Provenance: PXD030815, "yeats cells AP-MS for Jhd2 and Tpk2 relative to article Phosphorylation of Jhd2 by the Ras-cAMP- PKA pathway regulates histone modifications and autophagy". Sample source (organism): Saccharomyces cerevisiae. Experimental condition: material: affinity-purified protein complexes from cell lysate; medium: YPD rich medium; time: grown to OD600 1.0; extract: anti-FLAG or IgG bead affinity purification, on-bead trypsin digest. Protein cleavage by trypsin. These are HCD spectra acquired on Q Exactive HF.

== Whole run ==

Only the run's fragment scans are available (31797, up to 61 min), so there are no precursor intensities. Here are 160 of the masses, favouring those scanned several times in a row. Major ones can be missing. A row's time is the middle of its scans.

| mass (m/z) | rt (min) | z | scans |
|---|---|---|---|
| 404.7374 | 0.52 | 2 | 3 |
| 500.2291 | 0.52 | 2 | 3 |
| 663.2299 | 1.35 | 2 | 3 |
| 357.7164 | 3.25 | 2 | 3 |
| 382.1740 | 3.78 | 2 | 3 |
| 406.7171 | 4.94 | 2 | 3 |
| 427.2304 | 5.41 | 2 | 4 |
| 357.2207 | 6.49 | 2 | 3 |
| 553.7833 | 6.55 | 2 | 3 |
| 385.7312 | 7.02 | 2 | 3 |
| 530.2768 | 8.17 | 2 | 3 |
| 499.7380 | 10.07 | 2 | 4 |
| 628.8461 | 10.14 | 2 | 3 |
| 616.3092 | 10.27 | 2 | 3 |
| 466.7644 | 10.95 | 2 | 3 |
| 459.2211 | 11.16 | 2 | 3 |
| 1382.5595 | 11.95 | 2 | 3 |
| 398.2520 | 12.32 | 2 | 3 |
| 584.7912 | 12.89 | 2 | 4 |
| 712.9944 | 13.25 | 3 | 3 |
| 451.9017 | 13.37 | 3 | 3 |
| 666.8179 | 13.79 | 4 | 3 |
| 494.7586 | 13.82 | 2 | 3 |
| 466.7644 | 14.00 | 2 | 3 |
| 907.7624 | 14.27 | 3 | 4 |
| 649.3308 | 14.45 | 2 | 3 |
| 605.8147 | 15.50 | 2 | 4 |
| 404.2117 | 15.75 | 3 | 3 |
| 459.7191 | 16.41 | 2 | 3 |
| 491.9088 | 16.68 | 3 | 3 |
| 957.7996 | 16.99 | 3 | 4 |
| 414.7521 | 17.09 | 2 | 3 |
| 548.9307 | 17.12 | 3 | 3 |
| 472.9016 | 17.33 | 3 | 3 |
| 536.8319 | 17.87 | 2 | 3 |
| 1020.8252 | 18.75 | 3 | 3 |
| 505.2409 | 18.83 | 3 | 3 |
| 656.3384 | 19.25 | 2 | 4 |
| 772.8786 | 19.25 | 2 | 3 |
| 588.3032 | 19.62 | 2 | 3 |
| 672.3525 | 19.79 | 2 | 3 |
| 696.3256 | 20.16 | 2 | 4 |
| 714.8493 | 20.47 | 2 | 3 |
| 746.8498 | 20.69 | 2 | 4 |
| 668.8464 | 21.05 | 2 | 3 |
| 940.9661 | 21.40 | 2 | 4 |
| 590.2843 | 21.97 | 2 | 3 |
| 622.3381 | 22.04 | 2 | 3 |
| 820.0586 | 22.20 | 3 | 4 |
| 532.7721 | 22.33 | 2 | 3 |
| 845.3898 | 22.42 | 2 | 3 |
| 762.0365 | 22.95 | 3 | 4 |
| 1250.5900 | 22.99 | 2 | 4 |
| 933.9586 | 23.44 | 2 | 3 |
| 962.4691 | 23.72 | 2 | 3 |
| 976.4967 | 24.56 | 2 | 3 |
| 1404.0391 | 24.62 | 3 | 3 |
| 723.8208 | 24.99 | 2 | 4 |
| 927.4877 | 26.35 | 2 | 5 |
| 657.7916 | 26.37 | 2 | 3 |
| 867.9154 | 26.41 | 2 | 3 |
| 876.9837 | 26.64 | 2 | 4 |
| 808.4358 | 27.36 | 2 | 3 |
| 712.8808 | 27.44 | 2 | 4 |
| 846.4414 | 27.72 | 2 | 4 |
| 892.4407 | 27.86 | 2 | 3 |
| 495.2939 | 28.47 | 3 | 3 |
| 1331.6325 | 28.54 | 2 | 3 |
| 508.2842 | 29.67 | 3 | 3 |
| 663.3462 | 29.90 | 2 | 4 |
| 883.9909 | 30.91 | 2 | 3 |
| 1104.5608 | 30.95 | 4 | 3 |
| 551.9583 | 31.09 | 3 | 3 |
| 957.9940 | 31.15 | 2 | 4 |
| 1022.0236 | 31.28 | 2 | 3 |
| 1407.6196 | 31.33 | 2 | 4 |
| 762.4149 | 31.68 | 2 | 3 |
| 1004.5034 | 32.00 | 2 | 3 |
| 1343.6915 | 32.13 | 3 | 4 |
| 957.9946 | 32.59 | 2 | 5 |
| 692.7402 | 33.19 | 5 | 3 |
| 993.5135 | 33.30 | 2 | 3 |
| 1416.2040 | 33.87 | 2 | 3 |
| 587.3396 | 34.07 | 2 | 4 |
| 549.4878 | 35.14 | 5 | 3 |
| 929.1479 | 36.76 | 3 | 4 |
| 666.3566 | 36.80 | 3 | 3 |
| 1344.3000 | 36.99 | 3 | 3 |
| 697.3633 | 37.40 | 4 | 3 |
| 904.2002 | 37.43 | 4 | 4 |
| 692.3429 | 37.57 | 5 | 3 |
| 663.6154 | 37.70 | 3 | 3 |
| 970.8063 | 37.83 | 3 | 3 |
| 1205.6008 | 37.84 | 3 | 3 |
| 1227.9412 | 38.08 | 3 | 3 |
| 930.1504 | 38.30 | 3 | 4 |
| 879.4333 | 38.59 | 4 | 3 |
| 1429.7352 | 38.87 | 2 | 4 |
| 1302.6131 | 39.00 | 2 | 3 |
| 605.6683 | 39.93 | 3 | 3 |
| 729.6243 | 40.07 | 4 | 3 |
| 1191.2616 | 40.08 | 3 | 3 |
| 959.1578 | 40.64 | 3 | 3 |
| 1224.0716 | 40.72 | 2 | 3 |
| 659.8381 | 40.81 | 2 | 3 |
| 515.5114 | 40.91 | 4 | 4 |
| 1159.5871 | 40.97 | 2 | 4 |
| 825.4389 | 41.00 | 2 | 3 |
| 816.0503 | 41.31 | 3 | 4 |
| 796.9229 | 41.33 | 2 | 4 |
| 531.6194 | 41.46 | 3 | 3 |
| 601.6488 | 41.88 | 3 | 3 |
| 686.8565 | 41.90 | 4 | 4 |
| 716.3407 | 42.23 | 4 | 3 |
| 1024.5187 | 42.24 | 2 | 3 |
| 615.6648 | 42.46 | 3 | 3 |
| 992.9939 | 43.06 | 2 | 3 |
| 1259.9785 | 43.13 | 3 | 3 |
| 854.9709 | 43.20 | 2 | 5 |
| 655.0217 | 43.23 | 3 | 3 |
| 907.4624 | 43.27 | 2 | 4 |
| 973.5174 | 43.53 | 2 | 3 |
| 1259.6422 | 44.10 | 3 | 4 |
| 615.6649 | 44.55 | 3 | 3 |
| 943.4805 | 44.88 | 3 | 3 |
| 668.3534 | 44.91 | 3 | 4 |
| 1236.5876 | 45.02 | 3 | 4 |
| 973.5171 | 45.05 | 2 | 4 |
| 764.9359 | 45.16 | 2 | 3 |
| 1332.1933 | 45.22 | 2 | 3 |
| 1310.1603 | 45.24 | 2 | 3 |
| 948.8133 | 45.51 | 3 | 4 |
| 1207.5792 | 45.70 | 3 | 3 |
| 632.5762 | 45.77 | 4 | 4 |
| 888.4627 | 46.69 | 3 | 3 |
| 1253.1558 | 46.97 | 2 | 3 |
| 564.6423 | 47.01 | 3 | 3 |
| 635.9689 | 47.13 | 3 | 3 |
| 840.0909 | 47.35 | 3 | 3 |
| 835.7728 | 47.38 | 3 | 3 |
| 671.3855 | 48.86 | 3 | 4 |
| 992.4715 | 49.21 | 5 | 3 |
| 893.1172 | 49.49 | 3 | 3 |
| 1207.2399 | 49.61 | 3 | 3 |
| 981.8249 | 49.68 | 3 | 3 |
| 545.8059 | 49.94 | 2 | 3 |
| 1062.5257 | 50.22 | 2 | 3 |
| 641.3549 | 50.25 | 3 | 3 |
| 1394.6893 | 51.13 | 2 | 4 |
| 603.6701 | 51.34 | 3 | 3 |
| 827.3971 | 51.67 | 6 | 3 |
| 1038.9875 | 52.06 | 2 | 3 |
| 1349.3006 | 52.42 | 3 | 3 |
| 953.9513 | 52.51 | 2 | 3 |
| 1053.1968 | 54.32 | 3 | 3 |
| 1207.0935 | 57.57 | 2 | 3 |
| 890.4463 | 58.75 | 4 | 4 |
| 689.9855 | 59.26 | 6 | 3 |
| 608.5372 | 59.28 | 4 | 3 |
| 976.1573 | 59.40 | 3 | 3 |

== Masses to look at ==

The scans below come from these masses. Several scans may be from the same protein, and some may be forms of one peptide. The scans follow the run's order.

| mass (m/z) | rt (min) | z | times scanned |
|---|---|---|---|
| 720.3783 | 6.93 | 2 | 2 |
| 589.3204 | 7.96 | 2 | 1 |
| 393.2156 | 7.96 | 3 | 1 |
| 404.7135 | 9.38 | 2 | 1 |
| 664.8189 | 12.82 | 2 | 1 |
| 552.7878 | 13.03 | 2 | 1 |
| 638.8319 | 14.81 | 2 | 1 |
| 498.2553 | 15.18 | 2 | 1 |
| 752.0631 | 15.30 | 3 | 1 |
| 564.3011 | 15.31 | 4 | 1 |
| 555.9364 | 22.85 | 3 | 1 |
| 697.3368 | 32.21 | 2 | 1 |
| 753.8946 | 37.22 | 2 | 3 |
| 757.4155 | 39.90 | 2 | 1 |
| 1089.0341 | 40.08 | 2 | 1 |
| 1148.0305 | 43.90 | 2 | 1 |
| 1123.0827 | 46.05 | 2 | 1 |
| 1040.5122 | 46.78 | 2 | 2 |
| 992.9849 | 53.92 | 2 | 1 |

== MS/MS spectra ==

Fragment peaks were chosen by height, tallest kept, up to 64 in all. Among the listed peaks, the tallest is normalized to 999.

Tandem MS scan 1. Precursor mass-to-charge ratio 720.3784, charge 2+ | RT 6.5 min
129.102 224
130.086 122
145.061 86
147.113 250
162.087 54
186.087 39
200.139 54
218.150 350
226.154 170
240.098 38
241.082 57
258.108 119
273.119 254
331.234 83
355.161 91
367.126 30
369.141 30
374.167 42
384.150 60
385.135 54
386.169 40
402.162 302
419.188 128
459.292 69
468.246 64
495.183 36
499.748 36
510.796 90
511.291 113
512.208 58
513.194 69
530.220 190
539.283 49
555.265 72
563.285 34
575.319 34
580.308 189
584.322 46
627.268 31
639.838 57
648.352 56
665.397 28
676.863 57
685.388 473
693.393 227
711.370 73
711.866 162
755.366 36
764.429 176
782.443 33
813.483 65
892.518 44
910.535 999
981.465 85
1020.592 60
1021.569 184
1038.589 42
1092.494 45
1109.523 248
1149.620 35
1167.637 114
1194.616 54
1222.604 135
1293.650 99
Putative peptide: SGQEQPKPEQIAK 99%
Source protein: Nucleosome assembly protein (NAP1, P25293)
Peak annotations: {"147.113": "y1", "218.150": "y2", "331.234": "y3", "459.292": "y4", "685.388": "y6", "813.483": "y7", "910.535": "y8", "1038.589": "y9", "1167.637": "y10", "584.322": "y10^2", "648.352": "y11^2", "676.863": "y12^2", "145.061": "b2", "273.119": "b3", "402.162": "b4", "530.220": "b5", "627.268": "b6", "755.366": "b7", "981.465": "b9", "1109.523": "b10", "555.265": "b10^2", "1222.604": "b11", "1293.650": "b12", "129.102": "y1-H2O", "130.086": "y1-NH3", "200.139": "y2-H2O", "892.518": "y8-H2O", "1020.592": "y9-H2O", "1021.569": "y9-NH3", "510.796": "y9-H2O^2", "511.291": "y9-NH3^2", "1149.620": "y10-H2O", "575.319": "y10-H2O^2", "639.838": "y11-NH3^2", "384.150": "b4-H2O", "385.135": "b4-NH3", "512.208": "b5-H2O", "513.194": "b5-NH3", "1092.494": "b10-NH3", "374.167": "a4", "1194.616": "a11", "711.370": "p-H2O^2", "711.866": "p-NH3^2", "186.087": "internal GQ", "226.154": "internal PK", "240.098": "internal QE-H2O", "258.108": "internal QE", "355.161": "internal EQP", "386.169": "internal QEQ", "468.246": "internal PEQI", "539.283": "internal PEQIA", "580.308": "internal PKPEQ", "693.393": "internal PKPEQI"}

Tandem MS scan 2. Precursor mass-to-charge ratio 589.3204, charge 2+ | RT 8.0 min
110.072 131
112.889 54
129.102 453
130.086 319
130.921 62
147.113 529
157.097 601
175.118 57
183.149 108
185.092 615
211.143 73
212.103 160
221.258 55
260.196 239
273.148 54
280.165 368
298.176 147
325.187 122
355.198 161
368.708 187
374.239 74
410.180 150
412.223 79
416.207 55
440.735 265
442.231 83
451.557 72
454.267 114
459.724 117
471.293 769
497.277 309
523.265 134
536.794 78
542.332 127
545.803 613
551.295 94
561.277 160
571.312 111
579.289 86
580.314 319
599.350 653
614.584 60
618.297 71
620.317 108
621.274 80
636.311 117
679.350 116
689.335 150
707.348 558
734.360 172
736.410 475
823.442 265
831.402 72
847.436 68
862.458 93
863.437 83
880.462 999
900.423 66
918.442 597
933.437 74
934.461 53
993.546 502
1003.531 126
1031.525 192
Putative peptide: SPLGSHGAPNLK 99%
Source protein: D-arabinose dehydrogenase [NAD(P)+] heavy chain (ARA1, P38115)
Peak annotations: {"147.113": "y1", "260.196": "y2", "374.239": "y3", "471.293": "y4", "542.332": "y5", "599.350": "y6", "736.410": "y7", "368.708": "y7^2", "823.442": "y8", "412.223": "y8^2", "880.462": "y9", "440.735": "y9^2", "993.546": "y10", "497.277": "y10^2", "545.803": "y11^2", "185.092": "b2", "298.176": "b3", "355.198": "b4", "442.231": "b5", "579.289": "b6", "636.311": "b7", "707.348": "b8", "918.442": "b10", "459.724": "b10^2", "1031.525": "b11", "129.102": "y1-H2O", "130.086": "y1-NH3", "454.267": "y4-NH3", "862.458": "y9-H2O", "863.437": "y9-NH3", "536.794": "y11-H2O^2", "280.165": "b3-H2O", "561.277": "b6-H2O", "618.297": "b7-H2O", "689.335": "b8-H2O", "157.097": "a2", "551.295": "a6", "679.350": "a8", "1003.531": "a11", "580.314": "p-H2O^2", "183.149": "internal PL-CO", "211.143": "internal PL", "212.103": "internal PN", "325.187": "internal PNL", "110.072": "Imm-H"}

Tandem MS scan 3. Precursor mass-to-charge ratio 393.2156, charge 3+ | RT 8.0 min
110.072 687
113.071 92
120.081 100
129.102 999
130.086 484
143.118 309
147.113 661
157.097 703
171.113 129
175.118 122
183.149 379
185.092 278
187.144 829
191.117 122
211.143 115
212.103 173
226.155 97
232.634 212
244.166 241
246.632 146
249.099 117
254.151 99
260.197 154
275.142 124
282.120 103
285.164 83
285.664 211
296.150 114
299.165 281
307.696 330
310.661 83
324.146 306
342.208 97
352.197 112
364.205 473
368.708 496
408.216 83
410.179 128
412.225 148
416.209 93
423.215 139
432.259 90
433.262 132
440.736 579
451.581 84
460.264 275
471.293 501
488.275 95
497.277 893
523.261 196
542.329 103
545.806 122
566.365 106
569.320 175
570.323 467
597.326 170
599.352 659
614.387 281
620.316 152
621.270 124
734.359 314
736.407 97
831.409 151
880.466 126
The same neutral mass as scan 2, at another charge and at about the same time. The peaks in common include scan 2's y6, y7, y7^2, y8^2, y9, y9^2, y10^2 and y11^2.
Putative peptide: SPLGSHGAPNLK 99%
Source protein: D-arabinose dehydrogenase [NAD(P)+] heavy chain (ARA1, P38115)
Peak annotations: {"147.113": "y1", "260.197": "y2", "471.293": "y4", "542.329": "y5", "599.352": "y6", "736.407": "y7", "368.708": "y7^2", "412.225": "y8^2", "880.466": "y9", "440.736": "y9^2", "497.277": "y10^2", "545.806": "y11^2", "364.205": "y11^3", "185.092": "b2", "129.102": "y1-H2O", "130.086": "y1-NH3", "488.275": "y10-H2O^2", "157.097": "a2", "143.118": "internal LG-CO", "171.113": "internal LG", "183.149": "internal PL-CO", "211.143": "internal PL", "212.103": "internal PN", "282.120": "internal GSH", "110.072": "Imm-H"}

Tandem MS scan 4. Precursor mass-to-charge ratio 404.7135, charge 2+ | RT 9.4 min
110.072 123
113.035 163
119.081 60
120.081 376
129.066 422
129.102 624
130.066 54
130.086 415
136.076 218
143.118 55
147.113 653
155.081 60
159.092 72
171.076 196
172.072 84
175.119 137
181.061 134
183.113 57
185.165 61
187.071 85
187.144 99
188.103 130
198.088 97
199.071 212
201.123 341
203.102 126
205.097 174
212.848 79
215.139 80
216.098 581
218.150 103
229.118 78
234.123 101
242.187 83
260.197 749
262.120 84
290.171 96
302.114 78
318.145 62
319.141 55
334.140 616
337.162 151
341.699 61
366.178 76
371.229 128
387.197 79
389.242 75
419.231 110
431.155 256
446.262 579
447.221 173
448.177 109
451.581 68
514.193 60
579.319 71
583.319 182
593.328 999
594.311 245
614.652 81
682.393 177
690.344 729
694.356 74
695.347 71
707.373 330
Putative peptide: TNFGEIK 99%
Source protein: GTP-binding nuclear protein GSP1/CNR1 (GSP1, P32835) (or a close relative)
Peak annotations: {"147.113": "y1", "260.197": "y2", "389.242": "y3", "446.262": "y4", "593.328": "y5", "707.373": "y6", "216.098": "b2", "129.102": "y1-H2O", "130.086": "y1-NH3", "242.187": "y2-H2O", "371.229": "y3-H2O", "690.344": "y6-NH3", "198.088": "b2-H2O", "199.071": "b2-NH3", "188.103": "a2", "187.071": "internal GE", "205.097": "internal FG", "234.123": "internal NF-CO", "262.120": "internal NF", "319.141": "internal NFG", "334.140": "internal FGE", "447.221": "internal FGEI", "120.081": "Imm-F"}

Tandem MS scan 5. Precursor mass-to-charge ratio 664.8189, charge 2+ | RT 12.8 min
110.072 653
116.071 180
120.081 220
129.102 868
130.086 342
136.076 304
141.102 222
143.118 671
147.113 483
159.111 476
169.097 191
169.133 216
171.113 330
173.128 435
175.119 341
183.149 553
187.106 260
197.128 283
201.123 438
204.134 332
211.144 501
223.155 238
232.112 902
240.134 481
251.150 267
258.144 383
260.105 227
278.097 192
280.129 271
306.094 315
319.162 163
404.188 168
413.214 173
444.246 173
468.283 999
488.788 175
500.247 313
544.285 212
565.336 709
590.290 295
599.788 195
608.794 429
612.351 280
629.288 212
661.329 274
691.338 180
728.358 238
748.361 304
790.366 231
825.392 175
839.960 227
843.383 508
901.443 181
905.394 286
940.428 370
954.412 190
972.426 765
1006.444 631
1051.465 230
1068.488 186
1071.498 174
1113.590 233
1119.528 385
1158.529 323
Putative peptide: GLSVEDVESHEK 99%
Source protein: Peroxiredoxin PRX1, mitochondrial (PRX1, P34227)
Peak annotations: {"147.113": "y1", "413.214": "y3", "500.247": "y4", "629.288": "y5", "728.358": "y6", "843.383": "y7", "972.426": "y8", "1071.498": "y9", "1158.529": "y10", "171.113": "b2", "258.144": "b3", "129.102": "y1-H2O", "130.086": "y1-NH3", "954.412": "y8-H2O", "240.134": "b3-H2O", "143.118": "a2", "110.072": "Imm-H"}

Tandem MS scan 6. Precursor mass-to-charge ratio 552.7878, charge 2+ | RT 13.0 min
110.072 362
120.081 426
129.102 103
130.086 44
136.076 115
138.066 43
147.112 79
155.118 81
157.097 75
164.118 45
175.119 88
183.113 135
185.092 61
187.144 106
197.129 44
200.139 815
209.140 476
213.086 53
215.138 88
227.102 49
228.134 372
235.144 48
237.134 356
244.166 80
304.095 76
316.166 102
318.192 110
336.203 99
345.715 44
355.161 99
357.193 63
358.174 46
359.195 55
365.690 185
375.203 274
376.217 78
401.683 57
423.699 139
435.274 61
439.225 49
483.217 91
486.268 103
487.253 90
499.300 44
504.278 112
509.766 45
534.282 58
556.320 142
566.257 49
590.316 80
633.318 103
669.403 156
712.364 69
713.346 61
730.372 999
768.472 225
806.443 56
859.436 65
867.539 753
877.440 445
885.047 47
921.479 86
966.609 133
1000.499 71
Putative peptide: NLFPEQQTK 99%
Source protein: Large ribosomal subunit protein eL6B (RPL6B, P05739)
Peak annotations: {"147.112": "y1", "376.217": "y3", "504.278": "y4", "633.318": "y5", "730.372": "y6", "365.690": "y6^2", "877.440": "y7", "439.225": "y7^2", "228.134": "b2", "375.203": "b3", "129.102": "y1-H2O", "130.086": "y1-NH3", "359.195": "y3-NH3", "486.268": "y4-H2O", "487.253": "y4-NH3", "712.364": "y6-H2O", "713.346": "y6-NH3", "859.436": "y7-H2O", "357.193": "b3-H2O", "358.174": "b3-NH3", "200.139": "a2", "227.102": "internal PE", "355.161": "internal PEQ", "483.217": "internal PEQQ", "120.081": "Imm-F"}

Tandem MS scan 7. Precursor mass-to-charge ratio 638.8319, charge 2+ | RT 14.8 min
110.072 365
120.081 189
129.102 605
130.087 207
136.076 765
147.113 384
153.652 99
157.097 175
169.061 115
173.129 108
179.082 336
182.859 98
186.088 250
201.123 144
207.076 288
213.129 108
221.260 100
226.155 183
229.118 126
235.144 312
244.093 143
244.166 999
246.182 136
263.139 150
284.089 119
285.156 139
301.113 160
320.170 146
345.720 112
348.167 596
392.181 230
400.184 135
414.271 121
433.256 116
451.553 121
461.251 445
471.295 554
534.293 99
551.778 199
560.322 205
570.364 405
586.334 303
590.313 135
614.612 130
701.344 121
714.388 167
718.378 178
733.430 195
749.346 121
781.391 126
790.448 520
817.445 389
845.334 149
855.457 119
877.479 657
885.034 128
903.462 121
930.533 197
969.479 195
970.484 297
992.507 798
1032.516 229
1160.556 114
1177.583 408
Putative peptide: VGQDSGYVGGLPK 99%
Source protein: Nucleosome assembly protein (NAP1, P25293)
Peak annotations: {"147.113": "y1", "244.166": "y2", "414.271": "y4", "471.295": "y5", "570.364": "y6", "733.430": "y7", "790.448": "y8", "877.479": "y9", "992.507": "y10", "1177.583": "y12", "157.097": "b2", "285.156": "b3", "400.184": "b4", "130.087": "y1-NH3", "226.155": "y2-H2O", "551.778": "y11-H2O^2", "1160.556": "y12-NH3", "129.102": "a2", "186.088": "internal GQ", "235.144": "internal YV-CO", "244.093": "internal QD", "263.139": "internal YV", "301.113": "internal GQD", "136.076": "Imm-Y"}

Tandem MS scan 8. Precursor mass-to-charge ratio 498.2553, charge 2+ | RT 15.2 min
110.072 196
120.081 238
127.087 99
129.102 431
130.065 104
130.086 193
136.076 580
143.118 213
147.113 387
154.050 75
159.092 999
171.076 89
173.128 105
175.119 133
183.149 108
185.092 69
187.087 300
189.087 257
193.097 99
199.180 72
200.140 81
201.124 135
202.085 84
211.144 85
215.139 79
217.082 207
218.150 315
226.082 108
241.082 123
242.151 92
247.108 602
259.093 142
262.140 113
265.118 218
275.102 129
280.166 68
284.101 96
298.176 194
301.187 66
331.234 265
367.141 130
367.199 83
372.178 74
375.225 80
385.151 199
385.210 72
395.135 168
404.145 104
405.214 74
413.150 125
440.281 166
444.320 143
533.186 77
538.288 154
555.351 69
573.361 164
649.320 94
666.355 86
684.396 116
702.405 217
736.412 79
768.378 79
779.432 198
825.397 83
Putative peptide: SELQYLDK 98%
Source protein: 26S proteasome regulatory subunit RPN12 (RPN12, P32496)
Peak annotations: {"147.113": "y1", "262.140": "y2", "375.225": "y3", "538.288": "y4", "779.432": "y6", "217.082": "b2", "129.102": "y1-H2O", "130.086": "y1-NH3", "649.320": "y5-NH3", "189.087": "a2", "405.214": "internal LQY", "136.076": "Imm-Y"}
Another precursor seems to contribute: EYEEILAK (2+), giving y2 218.150, y3 331.234, y4 444.320, y5 573.361, y6 702.405

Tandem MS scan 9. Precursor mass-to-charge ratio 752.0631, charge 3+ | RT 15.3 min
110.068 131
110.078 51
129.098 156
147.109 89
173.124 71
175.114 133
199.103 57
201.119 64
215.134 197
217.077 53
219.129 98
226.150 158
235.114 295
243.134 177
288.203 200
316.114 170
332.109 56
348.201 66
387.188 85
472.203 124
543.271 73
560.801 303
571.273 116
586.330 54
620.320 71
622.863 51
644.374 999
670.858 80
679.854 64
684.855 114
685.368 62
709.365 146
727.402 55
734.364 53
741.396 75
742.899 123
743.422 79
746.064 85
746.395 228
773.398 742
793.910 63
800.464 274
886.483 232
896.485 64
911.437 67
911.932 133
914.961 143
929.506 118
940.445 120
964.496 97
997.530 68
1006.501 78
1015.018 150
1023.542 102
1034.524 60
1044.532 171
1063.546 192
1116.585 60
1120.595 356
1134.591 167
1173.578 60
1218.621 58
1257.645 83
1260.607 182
Putative peptide: KPTVNQVETHPHLPQMELR 99%
Source protein: D-arabinose dehydrogenase [NAD(P)+] heavy chain (ARA1, P38115)
Peak annotations: {"288.203": "y2", "773.398": "y6", "886.483": "y7", "1023.542": "y8", "1120.595": "y9", "560.801": "y9^2", "1257.645": "y10", "679.854": "y11^2", "793.910": "y13^2", "914.961": "y15^2", "964.496": "y16^2", "1015.018": "y17^2", "1063.546": "y18^2", "709.365": "y18^3", "896.485": "b8", "997.530": "b9", "1134.591": "b10", "684.855": "b12^2", "741.396": "b13^2", "620.320": "y10-H2O^2", "1116.585": "b10-H2O", "746.064": "p-H2O^3", "746.395": "p-NH3^3", "243.134": "internal EL", "348.201": "internal PHL"}

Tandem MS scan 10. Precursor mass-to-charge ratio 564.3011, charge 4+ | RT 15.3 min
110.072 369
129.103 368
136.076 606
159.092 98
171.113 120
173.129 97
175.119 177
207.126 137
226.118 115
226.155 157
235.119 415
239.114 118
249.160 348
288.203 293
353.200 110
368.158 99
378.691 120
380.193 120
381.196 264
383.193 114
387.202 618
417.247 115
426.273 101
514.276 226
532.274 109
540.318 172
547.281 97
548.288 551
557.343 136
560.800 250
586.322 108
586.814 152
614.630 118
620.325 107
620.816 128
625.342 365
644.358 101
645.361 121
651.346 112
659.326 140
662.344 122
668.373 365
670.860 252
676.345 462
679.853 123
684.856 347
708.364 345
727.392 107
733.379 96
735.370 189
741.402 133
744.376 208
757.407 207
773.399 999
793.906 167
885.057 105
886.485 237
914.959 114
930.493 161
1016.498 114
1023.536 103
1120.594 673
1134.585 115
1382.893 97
Same neutral mass as scan 9, at another charge and at about the same time. Recurring here: that scan's y6, y7, y8, y9, y9^2, y11^2, y13^2 and y15^2.
Putative peptide: KPTVNQVETHPHLPQMELR 99%
Source protein: D-arabinose dehydrogenase [NAD(P)+] heavy chain (ARA1, P38115)
Peak annotations: {"175.119": "y1", "288.203": "y2", "417.247": "y3", "548.288": "y4", "676.345": "y5", "773.399": "y6", "387.202": "y6^2", "886.485": "y7", "1023.536": "y8", "1120.594": "y9", "560.800": "y9^2", "679.853": "y11^2", "744.376": "y12^2", "793.906": "y13^2", "914.959": "y15^2", "532.274": "y18^4", "226.155": "b2", "426.273": "b4", "540.318": "b5", "668.373": "b6", "1134.585": "b10", "684.856": "b12^2", "741.402": "b13^2", "659.326": "y5-NH3", "378.691": "y6-NH3^2", "620.325": "y10-H2O^2", "620.816": "y10-NH3^2", "735.370": "y12-H2O^2", "651.346": "b6-NH3", "207.126": "internal HP-CO", "226.118": "internal PQ", "235.119": "internal HP", "239.114": "internal TH", "368.158": "internal ETH", "110.072": "Imm-H"}

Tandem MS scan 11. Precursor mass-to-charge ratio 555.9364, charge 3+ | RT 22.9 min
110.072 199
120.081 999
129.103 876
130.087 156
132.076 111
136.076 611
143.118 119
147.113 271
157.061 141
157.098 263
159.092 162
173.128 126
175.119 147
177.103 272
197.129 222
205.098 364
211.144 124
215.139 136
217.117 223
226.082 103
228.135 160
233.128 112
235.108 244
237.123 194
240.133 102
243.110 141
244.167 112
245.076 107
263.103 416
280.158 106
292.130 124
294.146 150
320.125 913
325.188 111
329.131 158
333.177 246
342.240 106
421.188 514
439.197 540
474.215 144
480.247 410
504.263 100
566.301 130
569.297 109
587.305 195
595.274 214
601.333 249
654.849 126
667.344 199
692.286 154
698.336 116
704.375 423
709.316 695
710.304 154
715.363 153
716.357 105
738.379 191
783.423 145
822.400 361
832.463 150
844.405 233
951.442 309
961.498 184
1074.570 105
Putative peptide: TKDELQELNDFGEK 99%
Source protein: D-arabinose dehydrogenase [NAD(P)+] heavy chain (ARA1, P38115)
Peak annotations: {"147.113": "y1", "333.177": "y3", "480.247": "y4", "595.274": "y5", "709.316": "y6", "822.400": "y7", "951.442": "y8", "474.215": "b4", "587.305": "b5", "715.363": "b6", "844.405": "b7", "129.103": "y1-H2O", "130.087": "y1-NH3", "692.286": "y6-NH3", "569.297": "b5-H2O", "698.336": "b6-NH3", "320.125": "internal DFG", "120.081": "Imm-F"}

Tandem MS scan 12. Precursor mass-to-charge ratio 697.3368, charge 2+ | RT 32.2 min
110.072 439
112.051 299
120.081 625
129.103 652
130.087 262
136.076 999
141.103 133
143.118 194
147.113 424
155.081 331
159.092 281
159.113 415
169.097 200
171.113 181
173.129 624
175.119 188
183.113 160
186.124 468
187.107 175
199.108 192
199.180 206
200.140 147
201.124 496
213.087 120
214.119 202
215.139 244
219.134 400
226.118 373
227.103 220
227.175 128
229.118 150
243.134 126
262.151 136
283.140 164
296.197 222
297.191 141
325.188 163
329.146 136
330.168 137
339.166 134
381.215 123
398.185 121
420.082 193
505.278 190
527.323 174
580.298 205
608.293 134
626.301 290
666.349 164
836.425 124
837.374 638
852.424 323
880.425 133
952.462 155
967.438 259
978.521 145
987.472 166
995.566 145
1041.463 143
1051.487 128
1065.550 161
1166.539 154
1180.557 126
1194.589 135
Putative peptide: NVDNVWADVYAK 90%
Source protein: Large ribosomal subunit protein P1B (RPP1B, P10622)
Peak annotations: {"147.113": "y1", "381.215": "y3", "666.349": "y6", "852.424": "y7", "1065.550": "y9", "1180.557": "y10", "214.119": "b2", "329.146": "b3", "129.103": "y1-H2O", "130.087": "y1-NH3", "200.140": "y2-H2O", "201.124": "y2-NH3", "186.124": "a2", "136.076": "Imm-Y", "159.092": "Imm-W"}

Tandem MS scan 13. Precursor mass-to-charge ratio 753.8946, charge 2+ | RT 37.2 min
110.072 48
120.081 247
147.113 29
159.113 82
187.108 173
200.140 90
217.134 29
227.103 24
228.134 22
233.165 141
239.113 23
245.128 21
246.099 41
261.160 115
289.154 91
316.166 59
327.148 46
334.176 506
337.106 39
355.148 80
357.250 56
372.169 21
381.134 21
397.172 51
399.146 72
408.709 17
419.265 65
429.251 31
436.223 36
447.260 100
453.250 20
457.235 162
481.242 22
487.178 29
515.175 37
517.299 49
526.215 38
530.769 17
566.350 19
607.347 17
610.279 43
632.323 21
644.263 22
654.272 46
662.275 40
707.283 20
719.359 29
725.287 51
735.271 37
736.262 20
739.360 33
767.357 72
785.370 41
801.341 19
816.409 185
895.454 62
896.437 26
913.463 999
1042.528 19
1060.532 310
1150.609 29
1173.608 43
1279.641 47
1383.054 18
Putative peptide: NLEDDSLLSYPIK 90%
Source protein: 26S proteasome regulatory subunit RPN12 (RPN12, P32496)
Peak annotations: {"147.113": "y1", "357.250": "y3", "607.347": "y5", "1150.609": "y10", "1279.641": "y11", "228.134": "b2", "200.140": "a2"}

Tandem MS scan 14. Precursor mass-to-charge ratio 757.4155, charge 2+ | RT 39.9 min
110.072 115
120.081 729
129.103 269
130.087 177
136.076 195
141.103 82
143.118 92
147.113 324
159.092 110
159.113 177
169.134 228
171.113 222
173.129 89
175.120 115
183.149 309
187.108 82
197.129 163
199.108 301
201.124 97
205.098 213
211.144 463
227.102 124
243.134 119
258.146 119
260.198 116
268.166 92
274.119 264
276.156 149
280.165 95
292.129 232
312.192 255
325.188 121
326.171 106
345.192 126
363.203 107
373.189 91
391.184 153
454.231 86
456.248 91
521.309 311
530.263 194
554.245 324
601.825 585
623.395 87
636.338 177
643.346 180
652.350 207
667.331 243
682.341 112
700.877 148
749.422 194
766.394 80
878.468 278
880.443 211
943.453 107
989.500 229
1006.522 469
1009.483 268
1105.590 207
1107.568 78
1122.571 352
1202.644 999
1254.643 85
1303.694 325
Putative peptide: LPTPVQELDGGFIK 99%
Source protein: Histone acetyltransferase type B subunit 2 (HAT2, P39984)
Peak annotations: {"147.113": "y1", "260.198": "y2", "521.309": "y5", "636.338": "y6", "749.422": "y7", "878.468": "y8", "1006.522": "y9", "1105.590": "y10", "1202.644": "y11", "601.825": "y11^2", "1303.694": "y12", "652.350": "y12^2", "700.877": "y13^2", "211.144": "b2", "312.192": "b3", "1107.568": "b11", "1254.643": "b12", "129.103": "y1-H2O", "130.087": "y1-NH3", "989.500": "y9-NH3", "643.346": "y12-H2O^2", "183.149": "a2", "169.134": "internal PV-CO", "171.113": "internal PT-CO", "197.129": "internal PV", "199.108": "internal PT", "205.098": "internal GF", "243.134": "internal EL", "325.188": "internal PVQ", "454.231": "internal PVQE", "682.341": "internal PVQELD", "120.081": "Imm-F"}

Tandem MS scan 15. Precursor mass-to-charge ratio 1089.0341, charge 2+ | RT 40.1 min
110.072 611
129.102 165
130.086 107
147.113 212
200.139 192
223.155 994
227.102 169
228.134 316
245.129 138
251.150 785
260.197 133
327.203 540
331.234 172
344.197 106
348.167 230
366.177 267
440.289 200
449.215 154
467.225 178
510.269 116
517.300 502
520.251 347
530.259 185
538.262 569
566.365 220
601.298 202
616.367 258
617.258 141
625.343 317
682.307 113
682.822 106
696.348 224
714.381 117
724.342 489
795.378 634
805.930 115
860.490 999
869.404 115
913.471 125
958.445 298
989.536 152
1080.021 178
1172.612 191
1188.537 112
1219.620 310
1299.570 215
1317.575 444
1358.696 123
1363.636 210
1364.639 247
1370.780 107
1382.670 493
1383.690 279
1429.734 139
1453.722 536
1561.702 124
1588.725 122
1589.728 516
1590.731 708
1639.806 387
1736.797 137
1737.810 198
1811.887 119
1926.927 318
Putative peptide: HIDTAWAYETEPFVGEAIK 99%
Source protein: D-arabinose dehydrogenase [NAD(P)+] heavy chain (ARA1, P38115)
Peak annotations: {"147.113": "y1", "260.197": "y2", "331.234": "y3", "517.300": "y5", "616.367": "y6", "860.490": "y8", "989.536": "y9", "1219.620": "y11", "1453.722": "y13", "1639.806": "y14", "1811.887": "y16", "1926.927": "y17", "251.150": "b2", "366.177": "b3", "467.225": "b4", "538.262": "b5", "724.342": "b6", "795.378": "b7", "958.445": "b8", "1188.537": "b10", "1317.575": "b11", "1561.702": "b13", "129.102": "y1-H2O", "130.086": "y1-NH3", "348.167": "b3-H2O", "449.215": "b4-H2O", "520.251": "b5-H2O", "1299.570": "b11-H2O", "223.155": "a2", "510.269": "a5", "696.348": "a6", "1080.021": "p-H2O^2", "227.102": "internal EP", "245.129": "internal PF", "344.197": "internal PFV", "530.259": "internal PFVGE", "601.298": "internal PFVGEA", "110.072": "Imm-H"}

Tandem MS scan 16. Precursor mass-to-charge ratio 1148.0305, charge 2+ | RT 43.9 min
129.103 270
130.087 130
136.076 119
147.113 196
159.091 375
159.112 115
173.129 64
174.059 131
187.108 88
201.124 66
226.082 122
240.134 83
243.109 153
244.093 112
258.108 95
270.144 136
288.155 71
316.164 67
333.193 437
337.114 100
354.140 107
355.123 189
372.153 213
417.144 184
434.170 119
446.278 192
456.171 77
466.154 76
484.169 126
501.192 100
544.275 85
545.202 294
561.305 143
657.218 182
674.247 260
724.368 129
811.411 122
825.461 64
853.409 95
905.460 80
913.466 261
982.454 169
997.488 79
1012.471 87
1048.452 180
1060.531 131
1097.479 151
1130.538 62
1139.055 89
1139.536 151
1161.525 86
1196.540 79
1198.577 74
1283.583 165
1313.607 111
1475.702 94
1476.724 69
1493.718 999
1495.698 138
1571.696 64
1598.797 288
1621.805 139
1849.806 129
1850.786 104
Putative peptide: [+42.0106]-MENQEKPLSVDEEYDLWK 99%
Source protein: Histone acetyltransferase type B subunit 2 (HAT2, P39984)
Peak annotations: {"147.113": "y1", "333.193": "y2", "446.278": "y3", "561.305": "y4", "724.368": "y5", "853.409": "y6", "982.454": "y7", "1097.479": "y8", "1196.540": "y9", "1283.583": "y10", "1493.718": "y12", "1621.805": "y13", "811.411": "y13^2", "174.059": "b1", "417.144": "b3", "545.202": "b4", "674.247": "b5", "1012.471": "b8", "1198.577": "b10", "1313.607": "b11", "1571.696": "b13", "129.103": "y1-H2O", "130.087": "y1-NH3", "316.164": "y2-NH3", "544.275": "y4-NH3", "1475.702": "y12-H2O", "657.218": "b5-NH3", "159.112": "internal SV-CO", "173.129": "internal LS-CO", "187.108": "internal SV", "201.124": "internal LS", "226.082": "internal EN-H2O", "243.109": "internal NQ", "244.093": "internal EN", "258.108": "internal QE", "354.140": "internal ENQ-H2O", "372.153": "internal ENQ", "501.192": "internal ENQE", "136.076": "Imm-Y", "159.091": "Imm-W"}

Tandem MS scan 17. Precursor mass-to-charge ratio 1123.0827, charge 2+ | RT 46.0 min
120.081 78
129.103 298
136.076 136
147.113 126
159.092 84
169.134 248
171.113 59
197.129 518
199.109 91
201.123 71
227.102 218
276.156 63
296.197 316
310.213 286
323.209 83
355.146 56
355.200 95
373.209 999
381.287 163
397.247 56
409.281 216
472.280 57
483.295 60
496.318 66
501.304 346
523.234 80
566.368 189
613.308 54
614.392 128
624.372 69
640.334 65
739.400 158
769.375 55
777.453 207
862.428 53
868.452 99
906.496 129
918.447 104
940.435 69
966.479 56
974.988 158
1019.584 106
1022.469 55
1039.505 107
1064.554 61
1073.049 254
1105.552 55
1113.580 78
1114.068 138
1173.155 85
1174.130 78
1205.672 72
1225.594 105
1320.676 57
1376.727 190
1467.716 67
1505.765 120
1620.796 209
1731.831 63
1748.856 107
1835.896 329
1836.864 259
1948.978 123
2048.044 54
Putative peptide: VPVLSQDEGNWLEYLKPEK at M+1 99%
Source protein: NAD(P)H-hydrate epimerase (NNR1, P40165)
Peak annotations: {"147.113": "y1", "276.156": "y2", "373.209": "y3", "501.304": "y4", "614.392": "y5", "777.453": "y6", "906.496": "y7", "1019.584": "y8", "1205.672": "y9", "1376.727": "y11", "1505.765": "y12", "1620.796": "y13", "1748.856": "y14", "1835.896": "y15", "918.447": "y15^2", "1948.978": "y16", "974.988": "y16^2", "2048.044": "y17", "1073.049": "y18^2", "197.129": "b2", "296.197": "b3", "409.281": "b4", "496.318": "b5", "624.372": "b6", "739.400": "b7", "868.452": "b8", "1039.505": "b10", "1225.594": "b11", "1467.716": "b13", "129.103": "y1-H2O", "355.200": "y3-H2O", "483.295": "y4-H2O", "1731.831": "y14-NH3", "966.479": "y16-NH3^2", "1022.469": "b10-NH3", "1320.676": "b12-H2O", "169.134": "a2", "381.287": "a4", "1113.580": "p-H2O^2", "1114.068": "p-NH3^2", "199.109": "internal PE-CO", "201.123": "internal LS", "227.102": "internal PE", "310.213": "internal PVL", "397.247": "internal PVLS", "640.334": "internal PVLSQD", "136.076": "Imm-Y", "159.092": "Imm-W"}

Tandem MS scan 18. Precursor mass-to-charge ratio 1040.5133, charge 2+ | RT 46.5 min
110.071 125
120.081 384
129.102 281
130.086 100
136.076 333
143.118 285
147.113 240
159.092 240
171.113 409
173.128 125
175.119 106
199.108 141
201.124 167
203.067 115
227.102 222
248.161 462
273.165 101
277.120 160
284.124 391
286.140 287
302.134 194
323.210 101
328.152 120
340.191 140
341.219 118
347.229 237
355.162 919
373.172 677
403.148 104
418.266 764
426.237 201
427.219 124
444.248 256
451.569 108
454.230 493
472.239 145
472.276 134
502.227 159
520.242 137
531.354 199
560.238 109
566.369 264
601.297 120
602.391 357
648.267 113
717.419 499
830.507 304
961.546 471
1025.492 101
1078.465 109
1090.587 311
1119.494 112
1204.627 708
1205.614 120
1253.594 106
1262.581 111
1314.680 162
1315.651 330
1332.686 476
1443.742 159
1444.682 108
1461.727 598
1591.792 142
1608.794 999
Putative peptide: AVDSVFEQNEMIDAIAVTK 99%
Source protein: Large ribosomal subunit protein uL3 (RPL3, P14126)
Peak annotations: {"147.113": "y1", "248.161": "y2", "347.229": "y3", "418.266": "y4", "531.354": "y5", "602.391": "y6", "717.419": "y7", "830.507": "y8", "961.546": "y9", "1090.587": "y10", "1204.627": "y11", "1332.686": "y12", "1461.727": "y13", "1608.794": "y14", "171.113": "b2", "286.140": "b3", "373.172": "b4", "472.239": "b5", "1119.494": "b10", "129.102": "y1-H2O", "130.086": "y1-NH3", "1314.680": "y12-H2O", "1315.651": "y12-NH3", "355.162": "b4-H2O", "454.230": "b5-H2O", "601.297": "b6-H2O", "143.118": "a2", "444.248": "a5", "173.128": "internal VT-CO", "201.124": "internal VT", "203.067": "internal DS", "277.120": "internal FE", "284.124": "internal VDS-H2O", "302.134": "internal VDS", "120.081": "Imm-F"}

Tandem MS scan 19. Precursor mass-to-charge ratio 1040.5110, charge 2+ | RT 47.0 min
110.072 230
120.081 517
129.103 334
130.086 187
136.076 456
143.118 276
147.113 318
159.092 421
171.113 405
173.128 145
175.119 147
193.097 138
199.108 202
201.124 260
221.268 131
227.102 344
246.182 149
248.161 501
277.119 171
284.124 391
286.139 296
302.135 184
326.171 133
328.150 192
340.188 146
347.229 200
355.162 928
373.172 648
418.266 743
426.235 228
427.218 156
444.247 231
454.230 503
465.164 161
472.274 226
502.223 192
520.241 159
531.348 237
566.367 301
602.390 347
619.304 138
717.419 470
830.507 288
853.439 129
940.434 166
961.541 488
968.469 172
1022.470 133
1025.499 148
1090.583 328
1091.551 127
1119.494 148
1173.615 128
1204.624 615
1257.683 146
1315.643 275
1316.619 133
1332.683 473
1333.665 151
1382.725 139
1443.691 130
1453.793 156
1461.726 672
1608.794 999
Same precursor as scan 18. Shared peaks include scan 18's y6, y7, y9, y10, y11, y12, y13 and y14.
Putative peptide: AVDSVFEQNEMIDAIAVTK 90%
Source protein: Large ribosomal subunit protein uL3 (RPL3, P14126)
Peak annotations: {"147.113": "y1", "248.161": "y2", "347.229": "y3", "418.266": "y4", "531.348": "y5", "602.390": "y6", "717.419": "y7", "961.541": "y9", "1090.583": "y10", "1204.624": "y11", "1332.683": "y12", "1461.726": "y13", "1608.794": "y14", "171.113": "b2", "286.139": "b3", "373.172": "b4", "619.304": "b6", "1119.494": "b10", "129.103": "y1-H2O", "130.086": "y1-NH3", "355.162": "b4-H2O", "454.230": "b5-H2O", "143.118": "a2", "173.128": "internal VT-CO", "201.124": "internal VT", "277.119": "internal FE", "284.124": "internal VDS-H2O", "302.135": "internal VDS", "120.081": "Imm-F"}

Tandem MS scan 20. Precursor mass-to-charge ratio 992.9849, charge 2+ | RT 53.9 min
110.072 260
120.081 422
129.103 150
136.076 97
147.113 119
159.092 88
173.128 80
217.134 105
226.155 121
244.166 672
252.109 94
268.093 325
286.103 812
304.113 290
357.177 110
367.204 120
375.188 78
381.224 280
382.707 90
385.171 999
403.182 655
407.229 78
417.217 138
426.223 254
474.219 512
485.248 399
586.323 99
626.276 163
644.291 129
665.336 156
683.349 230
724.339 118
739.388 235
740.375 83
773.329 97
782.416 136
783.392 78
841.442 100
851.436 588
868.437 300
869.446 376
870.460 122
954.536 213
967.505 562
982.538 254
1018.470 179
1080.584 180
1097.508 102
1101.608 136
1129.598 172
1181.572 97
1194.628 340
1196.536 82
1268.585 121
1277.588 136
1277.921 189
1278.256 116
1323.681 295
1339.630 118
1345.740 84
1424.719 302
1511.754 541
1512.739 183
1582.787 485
Putative peptide: [+42.0106]-SSSVASTENIVENMLHPK 99%
Source protein: D-arabinose dehydrogenase [NAD(P)+] heavy chain (ARA1, P38115)
Peak annotations: {"147.113": "y1", "244.166": "y2", "381.224": "y3", "739.388": "y6", "868.437": "y7", "967.505": "y8", "1080.584": "y9", "1194.628": "y10", "1323.681": "y11", "1424.719": "y12", "1511.754": "y13", "1582.787": "y14", "841.442": "y15^2", "304.113": "b3", "403.182": "b4", "474.219": "b5", "1018.470": "b10", "129.103": "y1-H2O", "226.155": "y2-H2O", "783.392": "y14-NH3^2", "286.103": "b3-H2O", "385.171": "b4-H2O", "644.291": "b7-H2O", "773.329": "b8-H2O", "375.188": "a4", "357.177": "internal ENI", "110.072": "Imm-H"}

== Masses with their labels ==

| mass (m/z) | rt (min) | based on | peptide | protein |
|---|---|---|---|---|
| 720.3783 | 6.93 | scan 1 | SGQEQPKPEQIAK | NAP1 |
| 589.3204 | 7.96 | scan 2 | SPLGSHGAPNLK | ARA1 |
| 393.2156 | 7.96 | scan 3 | SPLGSHGAPNLK | ARA1 |
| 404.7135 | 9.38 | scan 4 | TNFGEIK | GSP1 (or a close relative) |
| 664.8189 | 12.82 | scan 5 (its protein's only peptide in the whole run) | GLSVEDVESHEK | PRX1 (rests on one peptide) |
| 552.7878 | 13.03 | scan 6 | NLFPEQQTK | RPL6B |
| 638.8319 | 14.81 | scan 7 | VGQDSGYVGGLPK | NAP1 |
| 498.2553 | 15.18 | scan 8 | SELQYLDK | RPN12 |
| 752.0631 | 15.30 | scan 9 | KPTVNQVETHPHLPQMELR | ARA1 |
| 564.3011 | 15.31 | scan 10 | KPTVNQVETHPHLPQMELR | ARA1 |
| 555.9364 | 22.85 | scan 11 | TKDELQELNDFGEK | ARA1 |
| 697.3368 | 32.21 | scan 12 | NVDNVWADVYAK | RPP1B |
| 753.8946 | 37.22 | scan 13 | NLEDDSLLSYPIK | RPN12 |
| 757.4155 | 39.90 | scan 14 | LPTPVQELDGGFIK | HAT2 |
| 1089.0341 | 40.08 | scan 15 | HIDTAWAYETEPFVGEAIK | ARA1 |
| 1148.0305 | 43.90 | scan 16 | [+42.0106]-MENQEKPLSVDEEYDLWK | HAT2 |
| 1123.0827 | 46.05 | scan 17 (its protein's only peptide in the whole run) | VPVLSQDEGNWLEYLKPEK at M+1 | NNR1 (rests on one peptide) |
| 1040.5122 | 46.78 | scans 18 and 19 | AVDSVFEQNEMIDAIAVTK | RPL3 |
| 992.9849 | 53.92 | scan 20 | [+42.0106]-SSSVASTENIVENMLHPK | ARA1 |

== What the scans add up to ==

- Scans 1 and 7: 2 peptides of Nucleosome assembly protein (NAP1, P25293). These scans cover residues 78-90 and 140-152 of its 417 residues.
- Scans 2, 3, 9, 10, 11, 15 and 20: 5 peptides of D-arabinose dehydrogenase [NAD(P)+] heavy chain (ARA1, P38115). These scans cover residues 2-19, 64-82, 209-227, 241-252 and 302-315 of its 344 residues.
- Scans 8 and 13: 2 peptides of 26S proteasome regulatory subunit RPN12 (RPN12, P32496). These scans cover residues 124-131 and 135-147 of its 274 residues.
- Scans 14 and 16: 2 peptides of Histone acetyltransferase type B subunit 2 (HAT2, P39984). These scans cover residues 1-18 and 43-56 of its 401 residues.